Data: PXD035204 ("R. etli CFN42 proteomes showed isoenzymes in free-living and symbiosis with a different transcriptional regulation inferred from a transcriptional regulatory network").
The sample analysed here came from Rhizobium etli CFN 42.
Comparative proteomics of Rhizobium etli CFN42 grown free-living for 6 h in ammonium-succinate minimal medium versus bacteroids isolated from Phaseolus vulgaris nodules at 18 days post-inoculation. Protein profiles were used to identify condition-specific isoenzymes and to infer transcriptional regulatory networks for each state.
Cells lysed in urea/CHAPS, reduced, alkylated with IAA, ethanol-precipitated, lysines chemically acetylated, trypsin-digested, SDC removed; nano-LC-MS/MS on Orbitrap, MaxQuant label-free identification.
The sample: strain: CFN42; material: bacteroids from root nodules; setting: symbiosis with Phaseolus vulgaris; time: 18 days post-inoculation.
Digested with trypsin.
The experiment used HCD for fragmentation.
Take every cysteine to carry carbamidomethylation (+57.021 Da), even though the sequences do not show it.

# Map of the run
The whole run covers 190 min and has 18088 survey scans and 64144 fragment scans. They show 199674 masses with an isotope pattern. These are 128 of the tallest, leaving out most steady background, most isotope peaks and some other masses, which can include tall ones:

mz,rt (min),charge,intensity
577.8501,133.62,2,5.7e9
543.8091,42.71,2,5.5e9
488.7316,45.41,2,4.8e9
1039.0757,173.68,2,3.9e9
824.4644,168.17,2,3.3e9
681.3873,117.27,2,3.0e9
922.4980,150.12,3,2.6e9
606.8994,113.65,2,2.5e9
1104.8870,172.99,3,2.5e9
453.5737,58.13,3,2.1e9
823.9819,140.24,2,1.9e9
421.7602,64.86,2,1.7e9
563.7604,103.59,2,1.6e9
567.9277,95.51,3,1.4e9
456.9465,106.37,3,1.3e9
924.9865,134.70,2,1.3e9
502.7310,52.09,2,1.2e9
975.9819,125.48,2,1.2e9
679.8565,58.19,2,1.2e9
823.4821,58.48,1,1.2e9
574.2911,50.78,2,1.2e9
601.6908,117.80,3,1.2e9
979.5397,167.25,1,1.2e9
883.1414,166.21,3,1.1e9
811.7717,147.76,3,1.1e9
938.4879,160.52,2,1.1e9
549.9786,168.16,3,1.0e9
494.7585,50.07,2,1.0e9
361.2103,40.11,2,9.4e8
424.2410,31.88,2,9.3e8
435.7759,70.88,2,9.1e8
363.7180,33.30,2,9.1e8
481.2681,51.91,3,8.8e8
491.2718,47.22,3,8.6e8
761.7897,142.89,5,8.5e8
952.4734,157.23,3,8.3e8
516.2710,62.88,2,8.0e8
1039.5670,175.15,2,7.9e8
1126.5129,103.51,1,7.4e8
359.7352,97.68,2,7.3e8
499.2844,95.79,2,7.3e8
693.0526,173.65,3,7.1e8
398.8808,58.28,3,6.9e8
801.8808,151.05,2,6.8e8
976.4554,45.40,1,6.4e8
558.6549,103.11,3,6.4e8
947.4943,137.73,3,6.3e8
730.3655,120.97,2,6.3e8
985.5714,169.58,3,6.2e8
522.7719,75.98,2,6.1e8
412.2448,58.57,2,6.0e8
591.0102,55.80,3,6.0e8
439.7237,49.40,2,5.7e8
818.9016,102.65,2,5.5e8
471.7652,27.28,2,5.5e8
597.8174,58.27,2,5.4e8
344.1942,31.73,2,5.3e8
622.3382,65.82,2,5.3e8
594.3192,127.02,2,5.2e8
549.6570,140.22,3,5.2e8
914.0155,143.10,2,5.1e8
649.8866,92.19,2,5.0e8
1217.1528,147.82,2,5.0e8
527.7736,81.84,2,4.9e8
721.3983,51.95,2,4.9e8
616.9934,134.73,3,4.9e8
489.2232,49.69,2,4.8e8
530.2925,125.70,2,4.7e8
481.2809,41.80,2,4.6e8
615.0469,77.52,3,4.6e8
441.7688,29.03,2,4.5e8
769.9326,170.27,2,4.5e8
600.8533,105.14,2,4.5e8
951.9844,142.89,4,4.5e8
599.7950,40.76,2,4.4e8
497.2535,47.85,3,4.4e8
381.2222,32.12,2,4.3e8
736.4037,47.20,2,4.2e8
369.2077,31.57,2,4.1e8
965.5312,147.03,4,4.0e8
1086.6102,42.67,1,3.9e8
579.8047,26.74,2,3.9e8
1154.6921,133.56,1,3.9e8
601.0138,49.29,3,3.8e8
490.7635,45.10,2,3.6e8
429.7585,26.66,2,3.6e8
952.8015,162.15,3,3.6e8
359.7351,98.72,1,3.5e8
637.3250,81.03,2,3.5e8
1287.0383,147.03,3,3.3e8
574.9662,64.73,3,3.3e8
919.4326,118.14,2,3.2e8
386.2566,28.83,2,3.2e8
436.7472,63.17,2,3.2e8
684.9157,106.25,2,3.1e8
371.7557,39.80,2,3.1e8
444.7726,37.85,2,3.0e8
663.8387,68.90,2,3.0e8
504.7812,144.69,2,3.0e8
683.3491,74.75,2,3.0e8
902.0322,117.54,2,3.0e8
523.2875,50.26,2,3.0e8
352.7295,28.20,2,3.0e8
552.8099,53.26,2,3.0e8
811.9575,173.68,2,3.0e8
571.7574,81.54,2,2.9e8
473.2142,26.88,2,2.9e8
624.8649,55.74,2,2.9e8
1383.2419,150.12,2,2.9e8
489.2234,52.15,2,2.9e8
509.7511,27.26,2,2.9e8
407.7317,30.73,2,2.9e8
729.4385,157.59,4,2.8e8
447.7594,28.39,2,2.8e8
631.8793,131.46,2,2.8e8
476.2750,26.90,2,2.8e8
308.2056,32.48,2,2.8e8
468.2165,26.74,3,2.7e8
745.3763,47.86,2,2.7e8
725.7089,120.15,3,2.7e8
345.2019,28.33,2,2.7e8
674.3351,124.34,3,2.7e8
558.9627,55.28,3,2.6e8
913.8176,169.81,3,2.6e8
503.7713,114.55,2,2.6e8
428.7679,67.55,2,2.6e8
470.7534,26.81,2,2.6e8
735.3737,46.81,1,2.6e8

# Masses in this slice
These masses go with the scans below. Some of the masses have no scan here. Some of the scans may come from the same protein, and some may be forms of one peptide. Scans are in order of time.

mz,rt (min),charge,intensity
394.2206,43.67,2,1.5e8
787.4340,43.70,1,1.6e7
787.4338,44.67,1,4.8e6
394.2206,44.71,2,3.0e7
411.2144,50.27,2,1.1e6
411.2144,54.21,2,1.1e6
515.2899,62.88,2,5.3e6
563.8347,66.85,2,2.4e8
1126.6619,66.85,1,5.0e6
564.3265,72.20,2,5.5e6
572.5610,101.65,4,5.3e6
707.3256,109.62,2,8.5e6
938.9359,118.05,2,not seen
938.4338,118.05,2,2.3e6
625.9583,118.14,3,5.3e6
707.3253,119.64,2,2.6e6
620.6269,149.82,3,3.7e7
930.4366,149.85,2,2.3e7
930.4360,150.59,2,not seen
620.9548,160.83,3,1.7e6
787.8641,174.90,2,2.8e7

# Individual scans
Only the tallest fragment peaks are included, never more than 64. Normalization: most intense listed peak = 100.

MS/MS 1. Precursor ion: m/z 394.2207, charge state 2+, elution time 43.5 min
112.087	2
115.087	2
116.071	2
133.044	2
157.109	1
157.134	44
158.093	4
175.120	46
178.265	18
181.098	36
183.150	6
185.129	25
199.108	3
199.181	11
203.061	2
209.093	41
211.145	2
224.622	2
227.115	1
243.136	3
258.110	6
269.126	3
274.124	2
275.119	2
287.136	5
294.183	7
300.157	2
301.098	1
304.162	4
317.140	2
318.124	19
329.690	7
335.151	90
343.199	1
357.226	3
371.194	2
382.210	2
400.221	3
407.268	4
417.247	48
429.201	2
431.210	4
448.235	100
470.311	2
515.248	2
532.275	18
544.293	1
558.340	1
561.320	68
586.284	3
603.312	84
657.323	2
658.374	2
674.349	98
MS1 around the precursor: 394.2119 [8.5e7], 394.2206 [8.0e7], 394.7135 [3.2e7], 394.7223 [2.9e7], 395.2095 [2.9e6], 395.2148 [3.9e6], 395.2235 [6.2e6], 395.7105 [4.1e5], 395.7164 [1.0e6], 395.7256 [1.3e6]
Fragment annotation: y1 at 175.12; y2 at 304.16; y3 at 417.25; y4 at 532.28; y5 at 603.31; y6 at 674.35; b2 at 185.13; b4 at 371.19; y1-H2O at 157.11; y1-NH3 at 158.09; y2-NH3 at 287.14; y3-NH3 at 400.22; y4-NH3 at 515.25; y5-NH3 at 586.28; y6-NH3 at 657.32; a2 at 157.13; a4 at 343.20; internal LE at 243.14; internal AAD at 258.11; internal ADL at 300.16; internal ADLE at 429.20; imm R-NH3 at 112.09
Possible identities:
1. IAADLER (prob. 0.99)
Protein: Phosphate-specific transport system accessory protein PhoU (phoU, Q2KCV4)

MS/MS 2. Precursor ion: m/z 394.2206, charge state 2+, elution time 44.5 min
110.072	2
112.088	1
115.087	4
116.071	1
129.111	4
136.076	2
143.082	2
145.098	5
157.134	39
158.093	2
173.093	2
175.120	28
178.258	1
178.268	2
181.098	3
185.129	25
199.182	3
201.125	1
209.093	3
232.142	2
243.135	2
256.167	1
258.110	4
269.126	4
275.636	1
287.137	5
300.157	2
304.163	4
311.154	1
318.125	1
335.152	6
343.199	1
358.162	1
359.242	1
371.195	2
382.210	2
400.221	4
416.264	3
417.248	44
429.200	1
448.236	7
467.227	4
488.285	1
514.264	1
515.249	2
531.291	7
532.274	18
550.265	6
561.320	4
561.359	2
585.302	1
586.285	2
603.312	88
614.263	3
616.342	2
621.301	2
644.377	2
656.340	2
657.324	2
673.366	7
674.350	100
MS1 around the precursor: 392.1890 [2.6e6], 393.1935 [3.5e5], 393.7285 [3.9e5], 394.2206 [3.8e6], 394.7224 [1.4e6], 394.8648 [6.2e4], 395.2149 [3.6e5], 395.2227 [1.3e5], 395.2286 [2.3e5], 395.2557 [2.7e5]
Same precursor as scan 1. Recurring here: that scan's b2, b4, y1, y2, y3, y4, y5 and y6.
Fragment annotation: y1 at 175.12; y2 at 304.16; y3 at 417.25; y4 at 532.27; y5 at 603.31; y6 at 674.35; b2 at 185.13; b3 at 256.17; b4 at 371.20; y1-NH3 at 158.09; y2-NH3 at 287.14; y3-NH3 at 400.22; y4-H2O at 514.26; y4-NH3 at 515.25; y5-H2O at 585.30; y5-NH3 at 586.29; y6-H2O at 656.34; y6-NH3 at 657.32; a2 at 157.13; a4 at 343.20; internal AA-CO at 115.09; internal AA at 143.08; internal LE at 243.14; internal AAD at 258.11; internal ADL at 300.16; internal DLE at 358.16; internal ADLE at 429.20; imm R-NH3 at 112.09
Possible identities:
1. IAADLER (prob. 0.99)
Protein: Phosphate-specific transport system accessory protein PhoU (phoU, Q2KCV4)

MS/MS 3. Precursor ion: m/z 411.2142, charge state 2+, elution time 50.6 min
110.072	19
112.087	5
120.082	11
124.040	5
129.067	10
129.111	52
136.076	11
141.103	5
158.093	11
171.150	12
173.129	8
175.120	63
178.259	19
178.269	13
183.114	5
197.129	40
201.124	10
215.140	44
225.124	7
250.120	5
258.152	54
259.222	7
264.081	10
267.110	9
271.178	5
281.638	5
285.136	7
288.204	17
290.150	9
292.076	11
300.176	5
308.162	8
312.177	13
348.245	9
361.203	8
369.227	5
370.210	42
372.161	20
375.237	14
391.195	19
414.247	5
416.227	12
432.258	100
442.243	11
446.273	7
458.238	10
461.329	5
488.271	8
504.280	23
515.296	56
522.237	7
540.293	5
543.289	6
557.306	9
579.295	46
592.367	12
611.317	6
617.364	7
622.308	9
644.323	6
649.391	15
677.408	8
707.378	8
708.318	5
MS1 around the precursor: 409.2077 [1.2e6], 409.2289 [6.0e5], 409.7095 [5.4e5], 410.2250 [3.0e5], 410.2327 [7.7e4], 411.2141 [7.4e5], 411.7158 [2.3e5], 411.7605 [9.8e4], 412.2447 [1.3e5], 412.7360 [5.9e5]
Fragment annotation: y1 at 175.12; y2 at 288.20; y3 at 375.24; y4 at 432.26; y5 at 579.30; y5^2 at 290.15; y1-NH3 at 158.09; y2-NH3 at 271.18; y4-H2O at 414.25; y5-CH4SO at 515.30; y5-CH4SO^2 at 258.15; y5-NH3^2 at 281.64; b2-H2O at 225.12; b3-H2O at 372.16; a2 at 215.14; imm R-NH3 at 112.09
Possible identities:
1. EIM[Oxidation]GSIR (prob. 0.99)
Protein: Phosphate-specific transport system accessory protein PhoU (phoU, Q2KCV4)

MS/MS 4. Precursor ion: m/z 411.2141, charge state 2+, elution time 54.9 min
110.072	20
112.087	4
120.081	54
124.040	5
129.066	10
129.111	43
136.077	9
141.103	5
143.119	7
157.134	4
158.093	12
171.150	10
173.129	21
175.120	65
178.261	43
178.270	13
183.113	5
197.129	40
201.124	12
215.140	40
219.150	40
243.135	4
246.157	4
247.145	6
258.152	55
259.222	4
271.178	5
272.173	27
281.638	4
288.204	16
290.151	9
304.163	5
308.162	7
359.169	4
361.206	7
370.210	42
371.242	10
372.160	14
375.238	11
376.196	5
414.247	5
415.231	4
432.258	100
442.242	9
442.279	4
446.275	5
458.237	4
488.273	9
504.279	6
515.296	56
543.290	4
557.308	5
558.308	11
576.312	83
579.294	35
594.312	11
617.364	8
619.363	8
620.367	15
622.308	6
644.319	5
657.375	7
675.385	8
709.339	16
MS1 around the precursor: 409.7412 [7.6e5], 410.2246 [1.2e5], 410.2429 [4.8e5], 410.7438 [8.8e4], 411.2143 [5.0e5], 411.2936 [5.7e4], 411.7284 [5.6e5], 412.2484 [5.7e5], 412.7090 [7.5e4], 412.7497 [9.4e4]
Same precursor as scan 3, but 4 min later. The peaks in common include scan 3's y1, y2, y3, y4, y5 and y5^2.
Fragment annotation: y1 at 175.12; y2 at 288.20; y3 at 375.24; y4 at 432.26; y5 at 579.29; y5^2 at 290.15; b2 at 243.14; y1-NH3 at 158.09; y2-NH3 at 271.18; y4-H2O at 414.25; y4-NH3 at 415.23; y5-CH4SO at 515.30; y5-CH4SO^2 at 258.15; y5-NH3^2 at 281.64; b3-H2O at 372.16; a2 at 215.14; imm R-NH3 at 112.09
Possible identities:
1. EIM[Oxidation]GSIR (prob. 0.99)
Protein: Phosphate-specific transport system accessory protein PhoU (phoU, Q2KCV4)

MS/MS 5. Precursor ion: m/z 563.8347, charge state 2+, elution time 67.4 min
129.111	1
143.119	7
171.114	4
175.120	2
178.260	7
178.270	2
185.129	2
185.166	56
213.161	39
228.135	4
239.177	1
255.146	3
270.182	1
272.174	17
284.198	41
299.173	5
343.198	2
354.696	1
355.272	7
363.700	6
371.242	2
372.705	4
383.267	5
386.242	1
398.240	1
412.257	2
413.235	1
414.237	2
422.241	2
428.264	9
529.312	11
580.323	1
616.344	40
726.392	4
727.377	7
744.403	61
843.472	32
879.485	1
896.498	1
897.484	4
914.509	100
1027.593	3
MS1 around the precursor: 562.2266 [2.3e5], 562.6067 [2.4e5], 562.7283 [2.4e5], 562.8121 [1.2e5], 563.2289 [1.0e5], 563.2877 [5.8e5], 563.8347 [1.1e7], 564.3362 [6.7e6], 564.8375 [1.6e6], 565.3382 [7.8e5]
Fragment annotation: y1 at 175.12; y2 at 272.17; y3 at 371.24; y4 at 428.26; y5 at 529.31; y6 at 616.34; y7 at 744.40; y7^2 at 372.71; y8 at 843.47; y8^2 at 422.24; y9 at 914.51; y10 at 1027.59; b2 at 213.16; b3 at 284.20; b4 at 383.27; y2-NH3 at 255.15; y7-H2O at 726.39; y7-NH3 at 727.38; y7-H2O^2 at 363.70; y8-H2O^2 at 413.24; y9-H2O at 896.50; y9-NH3 at 897.48; a2 at 185.17; a4 at 355.27; internal AV-CO at 143.12; internal AV at 171.11; internal IA at 185.13; internal VQ at 228.14; internal AVQ at 299.17; internal IAVQ at 412.26
Possible identities:
1. VIAVQSTGVPR (prob. 0.99)
Protein: Phosphate-specific transport system accessory protein PhoU (phoU, Q2KCV4)

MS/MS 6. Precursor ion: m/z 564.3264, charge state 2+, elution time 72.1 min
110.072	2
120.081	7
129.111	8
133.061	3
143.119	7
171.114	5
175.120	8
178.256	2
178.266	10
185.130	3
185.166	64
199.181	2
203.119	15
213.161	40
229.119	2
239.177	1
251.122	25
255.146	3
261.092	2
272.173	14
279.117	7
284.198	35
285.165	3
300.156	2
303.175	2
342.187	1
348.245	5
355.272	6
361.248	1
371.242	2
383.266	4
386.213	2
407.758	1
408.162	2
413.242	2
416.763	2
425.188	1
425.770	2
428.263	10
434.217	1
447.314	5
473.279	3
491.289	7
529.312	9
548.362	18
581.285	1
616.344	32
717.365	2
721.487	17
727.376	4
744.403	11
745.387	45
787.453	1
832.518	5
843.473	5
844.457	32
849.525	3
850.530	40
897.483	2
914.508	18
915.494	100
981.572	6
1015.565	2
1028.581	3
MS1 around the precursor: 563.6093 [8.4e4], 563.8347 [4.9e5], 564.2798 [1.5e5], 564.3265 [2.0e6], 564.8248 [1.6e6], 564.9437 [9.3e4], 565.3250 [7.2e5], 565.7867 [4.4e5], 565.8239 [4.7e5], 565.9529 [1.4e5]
Relative to scan 5, the neutral mass is about 0.98 Da heavier. The peaks in common include that scan's b3, b4, y1, y2, y3, y4, y5 and y6. Shifted by that mass: that scan's y7 to 745.39, y8 to 844.46, y9 to 915.49, y10 to 1028.58.
Fragment annotation: y1 at 175.12; y2 at 272.17; y3 at 371.24; y4 at 428.26; y5 at 529.31; y6 at 616.34; y7 at 745.39; y8 at 844.46; y9 at 915.49; y10 at 1028.58; b2 at 213.16; b3 at 284.20; b4 at 383.27; y2-NH3 at 255.15; y7-H2O at 727.38; y9-H2O at 897.48; a2 at 185.17; a4 at 355.27; internal AV-CO at 143.12; internal AV at 171.11; internal IA at 185.13; internal VQ[Deamidated] at 229.12; internal AVQ[Deamidated] at 300.16; internal IAVQ[Deamidated] at 413.24
Possible identities:
1. VIAVQ[Deamidated]STGVPR (prob. 0.99)
Protein: Phosphate-specific transport system accessory protein PhoU (phoU, Q2KCV4)

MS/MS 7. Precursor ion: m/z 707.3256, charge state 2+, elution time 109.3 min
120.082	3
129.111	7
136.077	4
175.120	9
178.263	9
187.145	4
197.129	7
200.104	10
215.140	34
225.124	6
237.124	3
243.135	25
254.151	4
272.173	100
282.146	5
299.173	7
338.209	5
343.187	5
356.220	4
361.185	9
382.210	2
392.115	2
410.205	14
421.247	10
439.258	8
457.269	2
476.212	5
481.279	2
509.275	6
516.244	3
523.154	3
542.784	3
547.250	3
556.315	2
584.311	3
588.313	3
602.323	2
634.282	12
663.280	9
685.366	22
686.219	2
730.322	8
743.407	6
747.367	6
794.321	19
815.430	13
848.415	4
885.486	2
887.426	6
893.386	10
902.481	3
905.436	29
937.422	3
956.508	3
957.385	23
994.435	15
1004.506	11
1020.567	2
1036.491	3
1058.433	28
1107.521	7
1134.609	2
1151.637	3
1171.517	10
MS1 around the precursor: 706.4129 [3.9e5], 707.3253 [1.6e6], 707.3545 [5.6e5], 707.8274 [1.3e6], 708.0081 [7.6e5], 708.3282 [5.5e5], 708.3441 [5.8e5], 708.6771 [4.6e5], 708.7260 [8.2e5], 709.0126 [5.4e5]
Fragment annotation: y1 at 175.12; y2 at 272.17; y4 at 516.24; y5 at 663.28; y6 at 794.32; y7 at 957.39; y8 at 1058.43; y9 at 1171.52; b2 at 243.14; b3 at 356.22; b4 at 457.27; y6-CH4SO at 730.32; y7-CH4SO at 893.39; y8-CH4SO at 994.44; y9-CH4SO at 1107.52; b2-H2O at 225.12; b3-H2O at 338.21; b4-H2O at 439.26; b5-H2O at 602.32; a2 at 215.14; internal M[Oxidation]ED at 392.12; internal MM[Oxidation]ED at 523.15; imm Y at 136.08
Possible identities:
1. ELLTYMM[Oxidation]EDPR (prob. 0.98)
Protein: Phosphate-specific transport system accessory protein PhoU (phoU, Q2KCV4)

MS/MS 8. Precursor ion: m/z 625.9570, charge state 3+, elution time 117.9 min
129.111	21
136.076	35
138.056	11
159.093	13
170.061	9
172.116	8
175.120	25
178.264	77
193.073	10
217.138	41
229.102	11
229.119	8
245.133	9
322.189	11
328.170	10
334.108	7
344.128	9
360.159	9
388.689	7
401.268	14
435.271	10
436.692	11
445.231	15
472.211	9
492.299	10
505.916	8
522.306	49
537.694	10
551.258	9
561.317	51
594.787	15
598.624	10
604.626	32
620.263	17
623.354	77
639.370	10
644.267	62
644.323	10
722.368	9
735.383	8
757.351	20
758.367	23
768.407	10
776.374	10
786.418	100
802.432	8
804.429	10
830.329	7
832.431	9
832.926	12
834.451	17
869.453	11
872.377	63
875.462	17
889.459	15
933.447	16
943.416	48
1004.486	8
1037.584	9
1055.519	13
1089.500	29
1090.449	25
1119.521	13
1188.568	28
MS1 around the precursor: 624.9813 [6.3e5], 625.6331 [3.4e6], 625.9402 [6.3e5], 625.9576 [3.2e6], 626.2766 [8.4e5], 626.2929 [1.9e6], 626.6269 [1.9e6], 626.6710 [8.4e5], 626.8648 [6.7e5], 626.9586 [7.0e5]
Fragment annotation: y1 at 175.12; y2 at 322.19; y3 at 435.27; y4 at 522.31; y5 at 623.35; y6 at 786.42; y7 at 933.45; y8 at 1004.49; y9 at 1119.52; b5 at 644.27; b6 at 757.35; b7 at 872.38; b7^2 at 436.69; b8 at 943.42; b8^2 at 472.21; b9 at 1090.45; y6-H2O at 768.41; y7-CH4SO at 869.45; y9-CH4SO at 1055.52; y9-H2O^2 at 551.26; p-CH4SO^3 at 604.63; internal ID at 229.12; internal DAM[Oxidation] at 334.11; imm Y at 136.08
Possible identities:
1. ERDNEIDAM[Oxidation]YTSLFR (prob. 0.99)
Protein: Phosphate-specific transport system accessory protein PhoU (phoU, Q2KCV4)

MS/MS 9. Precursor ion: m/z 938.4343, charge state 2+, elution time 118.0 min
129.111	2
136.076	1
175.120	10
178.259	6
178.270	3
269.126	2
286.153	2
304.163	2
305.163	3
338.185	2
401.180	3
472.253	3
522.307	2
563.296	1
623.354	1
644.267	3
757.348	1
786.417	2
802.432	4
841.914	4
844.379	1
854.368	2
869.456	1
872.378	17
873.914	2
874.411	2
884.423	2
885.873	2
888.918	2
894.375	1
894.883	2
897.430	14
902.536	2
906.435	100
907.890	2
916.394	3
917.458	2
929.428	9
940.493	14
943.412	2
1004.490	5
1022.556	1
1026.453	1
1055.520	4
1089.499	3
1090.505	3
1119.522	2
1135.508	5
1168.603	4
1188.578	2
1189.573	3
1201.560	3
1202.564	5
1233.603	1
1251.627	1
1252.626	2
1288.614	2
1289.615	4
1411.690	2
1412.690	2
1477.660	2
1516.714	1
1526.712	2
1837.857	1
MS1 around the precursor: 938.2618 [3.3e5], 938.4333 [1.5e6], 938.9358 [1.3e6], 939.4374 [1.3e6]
The same neutral mass as scan 8, in a different charge state and at about the same time. The peaks in common include scan 8's b7, b8, y1, y4, y5, y6, y8 and y9.
Fragment annotation: y1 at 175.12; y4 at 522.31; y5 at 623.35; y6 at 786.42; y8 at 1004.49; y9 at 1119.52; y14^2 at 873.91; b2 at 286.15; b3 at 401.18; b5 at 644.27; b6 at 757.35; b7 at 872.38; b8 at 943.41; y2-NH3 at 305.16; y7-CH4SO at 869.46; y8-CH4SO at 940.49; y9-CH4SO at 1055.52; y10-CH4SO at 1168.60; y12-CH4SO at 1411.69; y13-CH4SO at 1526.71; y14-CH4SO^2 at 841.91; b2-NH3 at 269.13; b7-H2O at 854.37; b9-CH4SO at 1026.45; a7 at 844.38; p-CH4SO^2 at 906.44; p-H2O^2 at 929.43; imm Y at 136.08; y14^2 M+1 at 874.41; y12-CH4SO M+1 at 1412.69
Possible identities:
1. ERDNEIDAM[Oxidation]YTSLFR (prob. 0.99)
Protein: Phosphate-specific transport system accessory protein PhoU (phoU, Q2KCV4)

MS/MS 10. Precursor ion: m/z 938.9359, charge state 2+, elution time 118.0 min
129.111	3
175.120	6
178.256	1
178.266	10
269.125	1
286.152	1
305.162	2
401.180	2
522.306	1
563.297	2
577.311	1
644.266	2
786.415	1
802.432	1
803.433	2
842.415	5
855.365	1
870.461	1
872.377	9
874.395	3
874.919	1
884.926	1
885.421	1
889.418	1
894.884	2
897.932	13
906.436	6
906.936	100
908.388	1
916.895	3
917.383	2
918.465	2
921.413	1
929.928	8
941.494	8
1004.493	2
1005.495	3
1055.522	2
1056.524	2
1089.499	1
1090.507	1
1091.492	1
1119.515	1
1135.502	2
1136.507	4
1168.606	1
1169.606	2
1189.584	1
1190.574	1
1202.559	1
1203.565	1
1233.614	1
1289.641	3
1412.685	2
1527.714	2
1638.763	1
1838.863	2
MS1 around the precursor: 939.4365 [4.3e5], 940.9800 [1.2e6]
Fragment annotation: y1 at 175.12; y4 at 522.31; y6 at 786.42; y8 at 1004.49; y9 at 1119.52; b2 at 286.15; b3 at 401.18; b5 at 644.27; b7 at 872.38; y2-NH3 at 305.16; y9-CH4SO at 1055.52; y10-CH4SO at 1168.61; b2-NH3 at 269.13; p-CH4SO^2 at 906.44; p-NH3^2 at 929.93; p-CH4SO^2 M+1 at 906.94; y8 M+1 at 1005.50; y9-CH4SO M+1 at 1056.52; y10-CH4SO M+1 at 1169.61
Possible identities:
1. ERDNEIDAM[Oxidation]YTSLFR with an M+1 precursor (prob. 0.98)
Protein: Phosphate-specific transport system accessory protein PhoU (phoU, Q2KCV4)

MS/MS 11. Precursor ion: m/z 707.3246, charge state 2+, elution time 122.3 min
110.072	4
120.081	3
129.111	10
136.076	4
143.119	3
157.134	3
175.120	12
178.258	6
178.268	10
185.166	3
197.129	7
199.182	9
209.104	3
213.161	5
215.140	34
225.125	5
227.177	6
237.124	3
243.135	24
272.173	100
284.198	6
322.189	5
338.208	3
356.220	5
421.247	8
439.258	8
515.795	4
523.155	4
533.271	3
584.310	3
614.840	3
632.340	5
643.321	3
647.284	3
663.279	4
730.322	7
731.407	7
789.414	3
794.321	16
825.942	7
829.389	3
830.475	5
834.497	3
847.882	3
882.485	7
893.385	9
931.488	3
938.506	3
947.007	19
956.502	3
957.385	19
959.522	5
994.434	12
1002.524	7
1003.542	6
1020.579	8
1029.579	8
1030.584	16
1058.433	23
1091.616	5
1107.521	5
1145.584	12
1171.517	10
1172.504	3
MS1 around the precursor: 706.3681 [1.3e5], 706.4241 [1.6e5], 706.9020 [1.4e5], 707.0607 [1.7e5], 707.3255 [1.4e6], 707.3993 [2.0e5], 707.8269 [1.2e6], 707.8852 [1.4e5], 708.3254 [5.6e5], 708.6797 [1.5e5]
The same precursor as scan 7, but 13 min later. Shared peaks include that scan's b3, y1, y2, y5, y6, y7, y8 and y9.
Fragment annotation: y1 at 175.12; y2 at 272.17; y5 at 663.28; y6 at 794.32; y7 at 957.39; y8 at 1058.43; y9 at 1171.52; b2 at 243.14; b3 at 356.22; y6-CH4SO at 730.32; y7-CH4SO at 893.39; y8-CH4SO at 994.43; y9-CH4SO at 1107.52; b2-H2O at 225.13; b3-H2O at 338.21; b4-H2O at 439.26; a2 at 215.14; internal LL-CO at 199.18; internal LL at 227.18; internal MM[Oxidation]ED at 523.16; imm Y at 136.08
Possible identities:
1. ELLTYMM[Oxidation]EDPR (prob. 0.80)
2. ELLTYM[Oxidation]MEDPR (prob. 0.20)
The peaks do not settle the modification site.
Protein: Phosphate-specific transport system accessory protein PhoU (phoU, Q2KCV4)

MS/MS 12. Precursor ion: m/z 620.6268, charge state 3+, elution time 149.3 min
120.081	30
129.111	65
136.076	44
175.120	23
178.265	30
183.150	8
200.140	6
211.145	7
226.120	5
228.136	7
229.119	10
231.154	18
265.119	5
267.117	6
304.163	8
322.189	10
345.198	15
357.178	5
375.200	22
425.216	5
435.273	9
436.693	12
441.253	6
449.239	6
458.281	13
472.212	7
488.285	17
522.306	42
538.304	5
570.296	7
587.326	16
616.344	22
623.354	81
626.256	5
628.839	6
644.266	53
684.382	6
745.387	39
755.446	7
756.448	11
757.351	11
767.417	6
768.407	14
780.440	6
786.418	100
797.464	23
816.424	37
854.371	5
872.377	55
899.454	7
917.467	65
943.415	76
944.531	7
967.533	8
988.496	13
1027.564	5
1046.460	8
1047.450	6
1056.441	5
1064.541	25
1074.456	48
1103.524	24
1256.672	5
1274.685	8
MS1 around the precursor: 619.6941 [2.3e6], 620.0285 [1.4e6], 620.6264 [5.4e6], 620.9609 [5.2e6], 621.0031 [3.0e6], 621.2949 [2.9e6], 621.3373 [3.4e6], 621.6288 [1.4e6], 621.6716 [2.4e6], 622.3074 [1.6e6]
Relative to scan 8, the neutral mass is about 15.99 Da lighter. Recurring here: that scan's b8, b8^2, y1, y2, y3, y4, y5 and y6. Moved by the same mass: scan 8's b9 to 1074.46, y7 to 917.47, y8 to 988.50, y9 to 1103.52.
Fragment annotation: y1 at 175.12; y2 at 322.19; y3 at 435.27; y4 at 522.31; y5 at 623.35; y6 at 786.42; y7 at 917.47; y8 at 988.50; y9 at 1103.52; b5 at 644.27; b6 at 757.35; b7 at 872.38; b7^2 at 436.69; b8 at 943.42; b8^2 at 472.21; b9 at 1074.46; y6-H2O at 768.41; y7-H2O at 899.45; b5-H2O at 626.26; b7-H2O at 854.37; b9-H2O at 1056.44; a9 at 1046.46; internal ID at 229.12; internal YT at 265.12; internal NEI at 357.18; internal TSLF at 449.24; imm F at 120.08; imm Y at 136.08
Possible identities:
1. ERDNEIDAMYTSLFR (prob. 0.99)
Protein: Phosphate-specific transport system accessory protein PhoU (phoU, Q2KCV4)

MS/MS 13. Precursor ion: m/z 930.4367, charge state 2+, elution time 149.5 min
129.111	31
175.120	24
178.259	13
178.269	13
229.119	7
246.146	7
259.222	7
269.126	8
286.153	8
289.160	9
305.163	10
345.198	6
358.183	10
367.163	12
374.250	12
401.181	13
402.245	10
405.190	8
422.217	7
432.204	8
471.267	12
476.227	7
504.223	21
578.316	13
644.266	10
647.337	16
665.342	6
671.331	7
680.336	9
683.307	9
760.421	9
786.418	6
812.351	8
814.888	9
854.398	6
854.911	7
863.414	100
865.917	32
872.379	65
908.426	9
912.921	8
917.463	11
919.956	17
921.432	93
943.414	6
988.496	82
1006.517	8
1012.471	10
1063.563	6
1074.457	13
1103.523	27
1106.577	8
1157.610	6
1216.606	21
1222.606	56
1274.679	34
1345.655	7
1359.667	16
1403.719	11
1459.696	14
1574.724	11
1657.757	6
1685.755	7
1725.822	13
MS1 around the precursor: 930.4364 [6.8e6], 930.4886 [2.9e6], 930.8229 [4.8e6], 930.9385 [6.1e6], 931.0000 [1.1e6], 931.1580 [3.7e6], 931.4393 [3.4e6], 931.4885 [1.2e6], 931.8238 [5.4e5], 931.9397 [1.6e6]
Same neutral mass as scan 12, at another charge and at about the same time. Recurring here: that scan's b7, b8, b9, y1, y6, y7, y8 and y9.
Fragment annotation: y1 at 175.12; y6 at 786.42; y7 at 917.46; y8 at 988.50; y9 at 1103.52; y10 at 1216.61; y11 at 1345.66; y12 at 1459.70; y13 at 1574.72; y14^2 at 865.92; b2 at 286.15; b3 at 401.18; b5 at 644.27; b7 at 872.38; b8 at 943.41; b9 at 1074.46; b14 at 1685.76; y2-NH3 at 305.16; b2-NH3 at 269.13; a14 at 1657.76; p-H2O^2 at 921.43; internal ID at 229.12
Possible identities:
1. ERDNEIDAMYTSLFR (prob. 0.99)
Protein: Phosphate-specific transport system accessory protein PhoU (phoU, Q2KCV4)

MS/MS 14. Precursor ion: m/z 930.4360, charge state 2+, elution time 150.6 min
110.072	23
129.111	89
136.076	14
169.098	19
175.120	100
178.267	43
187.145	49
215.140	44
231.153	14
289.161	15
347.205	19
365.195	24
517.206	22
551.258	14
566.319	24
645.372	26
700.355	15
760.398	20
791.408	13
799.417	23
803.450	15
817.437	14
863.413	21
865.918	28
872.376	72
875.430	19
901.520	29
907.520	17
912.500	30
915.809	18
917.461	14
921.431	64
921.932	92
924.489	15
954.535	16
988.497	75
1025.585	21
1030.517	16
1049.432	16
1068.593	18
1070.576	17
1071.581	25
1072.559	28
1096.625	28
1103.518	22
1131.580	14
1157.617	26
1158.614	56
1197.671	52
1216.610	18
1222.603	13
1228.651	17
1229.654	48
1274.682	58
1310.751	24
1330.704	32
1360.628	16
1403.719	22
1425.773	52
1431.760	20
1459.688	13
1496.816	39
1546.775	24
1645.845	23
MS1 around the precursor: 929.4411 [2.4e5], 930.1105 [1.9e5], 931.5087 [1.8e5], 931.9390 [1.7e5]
The same neutral mass as scan 12, at another charge. Recurring here: that scan's b7, y1, y7, y8 and y9.
Fragment annotation: y1 at 175.12; y7 at 917.46; y8 at 988.50; y9 at 1103.52; y10 at 1216.61; y12 at 1459.69; y14^2 at 865.92; b7 at 872.38; p-H2O^2 at 921.43; p-NH3^2 at 921.93; imm Y at 136.08
Possible identities:
1. ERDNEIDAMYTSLFR (prob. 0.99)
Protein: Phosphate-specific transport system accessory protein PhoU (phoU, Q2KCV4)

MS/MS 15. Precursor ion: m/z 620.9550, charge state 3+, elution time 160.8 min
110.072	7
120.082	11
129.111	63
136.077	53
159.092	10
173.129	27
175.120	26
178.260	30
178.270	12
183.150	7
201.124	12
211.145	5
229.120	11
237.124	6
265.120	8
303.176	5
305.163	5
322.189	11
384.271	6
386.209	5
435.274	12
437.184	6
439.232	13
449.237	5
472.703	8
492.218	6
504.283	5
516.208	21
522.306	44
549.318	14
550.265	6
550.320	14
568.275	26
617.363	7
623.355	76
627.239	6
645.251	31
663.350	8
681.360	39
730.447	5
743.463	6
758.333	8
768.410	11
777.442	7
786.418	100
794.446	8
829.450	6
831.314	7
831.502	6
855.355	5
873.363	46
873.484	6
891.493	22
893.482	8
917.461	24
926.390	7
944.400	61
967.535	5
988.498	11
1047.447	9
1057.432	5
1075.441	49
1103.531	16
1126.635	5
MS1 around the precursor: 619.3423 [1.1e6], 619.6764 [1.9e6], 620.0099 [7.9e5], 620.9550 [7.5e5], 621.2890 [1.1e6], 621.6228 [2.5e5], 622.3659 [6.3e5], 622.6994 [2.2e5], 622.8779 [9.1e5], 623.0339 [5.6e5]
Against scan 13, this peptide measures about 0.98 Da heavier. Shared peaks include that scan's y1, y6, y7, y8 and y9. Moved by the same mass: scan 13's b5 to 645.25, b7 to 873.36, b8 to 944.40, b9 to 1075.44.
Fragment annotation: y1 at 175.12; y2 at 322.19; y3 at 435.27; y4 at 522.31; y5 at 623.36; y6 at 786.42; y7 at 917.46; y8 at 988.50; y9 at 1103.53; b4 at 516.21; b5 at 645.25; b6 at 758.33; b7 at 873.36; b7^2 at 437.18; b8 at 944.40; b8^2 at 472.70; b9 at 1075.44; y2-NH3 at 305.16; y5-H2O^2 at 303.18; y6-H2O at 768.41; b5-H2O at 627.24; b7-H2O at 855.36; b8-H2O at 926.39; b9-H2O at 1057.43; a9 at 1047.45; internal SL-CO at 173.13; internal SL at 201.12; internal ID at 229.12; internal YT-CO at 237.12; internal YT at 265.12; imm F at 120.08; imm Y at 136.08
Possible identities:
1. ERDN[Deamidated]EIDAMYTSLFR (prob. 0.95)
Protein: Phosphate-specific transport system accessory protein PhoU (phoU, Q2KCV4)

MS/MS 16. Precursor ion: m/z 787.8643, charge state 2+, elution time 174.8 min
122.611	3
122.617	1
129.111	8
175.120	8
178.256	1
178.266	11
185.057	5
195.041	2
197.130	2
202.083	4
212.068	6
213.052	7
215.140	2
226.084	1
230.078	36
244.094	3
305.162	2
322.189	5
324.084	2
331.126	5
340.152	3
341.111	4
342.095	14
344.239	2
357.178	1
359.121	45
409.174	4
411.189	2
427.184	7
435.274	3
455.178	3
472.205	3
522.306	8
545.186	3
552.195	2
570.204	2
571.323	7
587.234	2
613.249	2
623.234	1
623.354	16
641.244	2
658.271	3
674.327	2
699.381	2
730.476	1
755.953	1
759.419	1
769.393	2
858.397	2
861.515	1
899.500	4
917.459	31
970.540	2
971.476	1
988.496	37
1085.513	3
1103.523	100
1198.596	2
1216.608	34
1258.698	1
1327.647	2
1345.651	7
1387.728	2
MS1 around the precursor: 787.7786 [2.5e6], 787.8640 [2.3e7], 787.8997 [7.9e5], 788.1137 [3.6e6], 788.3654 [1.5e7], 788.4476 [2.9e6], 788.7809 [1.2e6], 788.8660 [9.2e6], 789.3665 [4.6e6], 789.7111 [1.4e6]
Compared with scan 14, the neutral mass is about 285.14 Da lighter. Shared peaks include scan 14's y1, y7, y8, y9 and y10. Shifted by that mass: scan 14's b7 to 587.23 (b5 here).
Fragment annotation: y1 at 175.12; y2 at 322.19; y3 at 435.27; y4 at 522.31; y5 at 623.35; y7 at 917.46; y8 at 988.50; y9 at 1103.52; y10 at 1216.61; y11 at 1345.65; b2 at 230.08; b3 at 359.12; b4 at 472.21; b5 at 587.23; b6 at 658.27; y2-NH3 at 305.16; y6-NH3 at 769.39; y8-NH3 at 971.48; y9-H2O at 1085.51; y10-H2O at 1198.60; y11-H2O at 1327.65; b2-H2O at 212.07; b2-NH3 at 213.05; b3-H2O at 341.11; b3-NH3 at 342.10; b4-NH3 at 455.18; b5-NH3 at 570.20; b6-NH3 at 641.24; a2 at 202.08; a3 at 331.13; internal NE-H2O at 226.08; internal NE at 244.09; internal NEI at 357.18
Possible identities:
1. DNEIDAMYTSLFR (prob. 0.99)
Protein: Phosphate-specific transport system accessory protein PhoU (phoU, Q2KCV4)

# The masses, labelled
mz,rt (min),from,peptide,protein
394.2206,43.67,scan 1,IAADLER,phoU
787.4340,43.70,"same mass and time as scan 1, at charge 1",IAADLER,phoU
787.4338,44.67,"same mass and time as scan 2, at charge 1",IAADLER,phoU
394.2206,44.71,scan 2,IAADLER,phoU
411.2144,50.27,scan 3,EIM[Oxidation]GSIR,phoU
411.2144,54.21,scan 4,EIM[Oxidation]GSIR,phoU
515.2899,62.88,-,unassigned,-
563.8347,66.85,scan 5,VIAVQSTGVPR,phoU
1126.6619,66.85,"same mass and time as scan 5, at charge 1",VIAVQSTGVPR,phoU
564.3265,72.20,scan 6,VIAVQ[Deamidated]STGVPR,phoU
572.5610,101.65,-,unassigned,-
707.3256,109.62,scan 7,ELLTYMM[Oxidation]EDPR,phoU
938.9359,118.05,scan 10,ERDNEIDAM[Oxidation]YTSLFR with an M+1 precursor,phoU
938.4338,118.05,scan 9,ERDNEIDAM[Oxidation]YTSLFR,phoU
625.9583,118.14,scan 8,ERDNEIDAM[Oxidation]YTSLFR,phoU
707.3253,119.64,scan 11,ELLTYMM[Oxidation]EDPR (site uncertain),phoU
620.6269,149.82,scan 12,ERDNEIDAMYTSLFR,phoU
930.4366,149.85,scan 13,ERDNEIDAMYTSLFR,phoU
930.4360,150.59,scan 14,ERDNEIDAMYTSLFR,phoU
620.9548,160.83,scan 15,ERDN[Deamidated]EIDAMYTSLFR,phoU
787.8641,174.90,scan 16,DNEIDAMYTSLFR,phoU

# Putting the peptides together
- Scans 1, 2, 3, 4, 5, 6, 7, 8, 9, 10, 11, 12, 13, 14, 15 and 16: 6 peptides of Phosphate-specific transport system accessory protein PhoU (phoU, Q2KCV4). These scans cover residues 84-97, 109-119 and 156-181 of its 237 residues.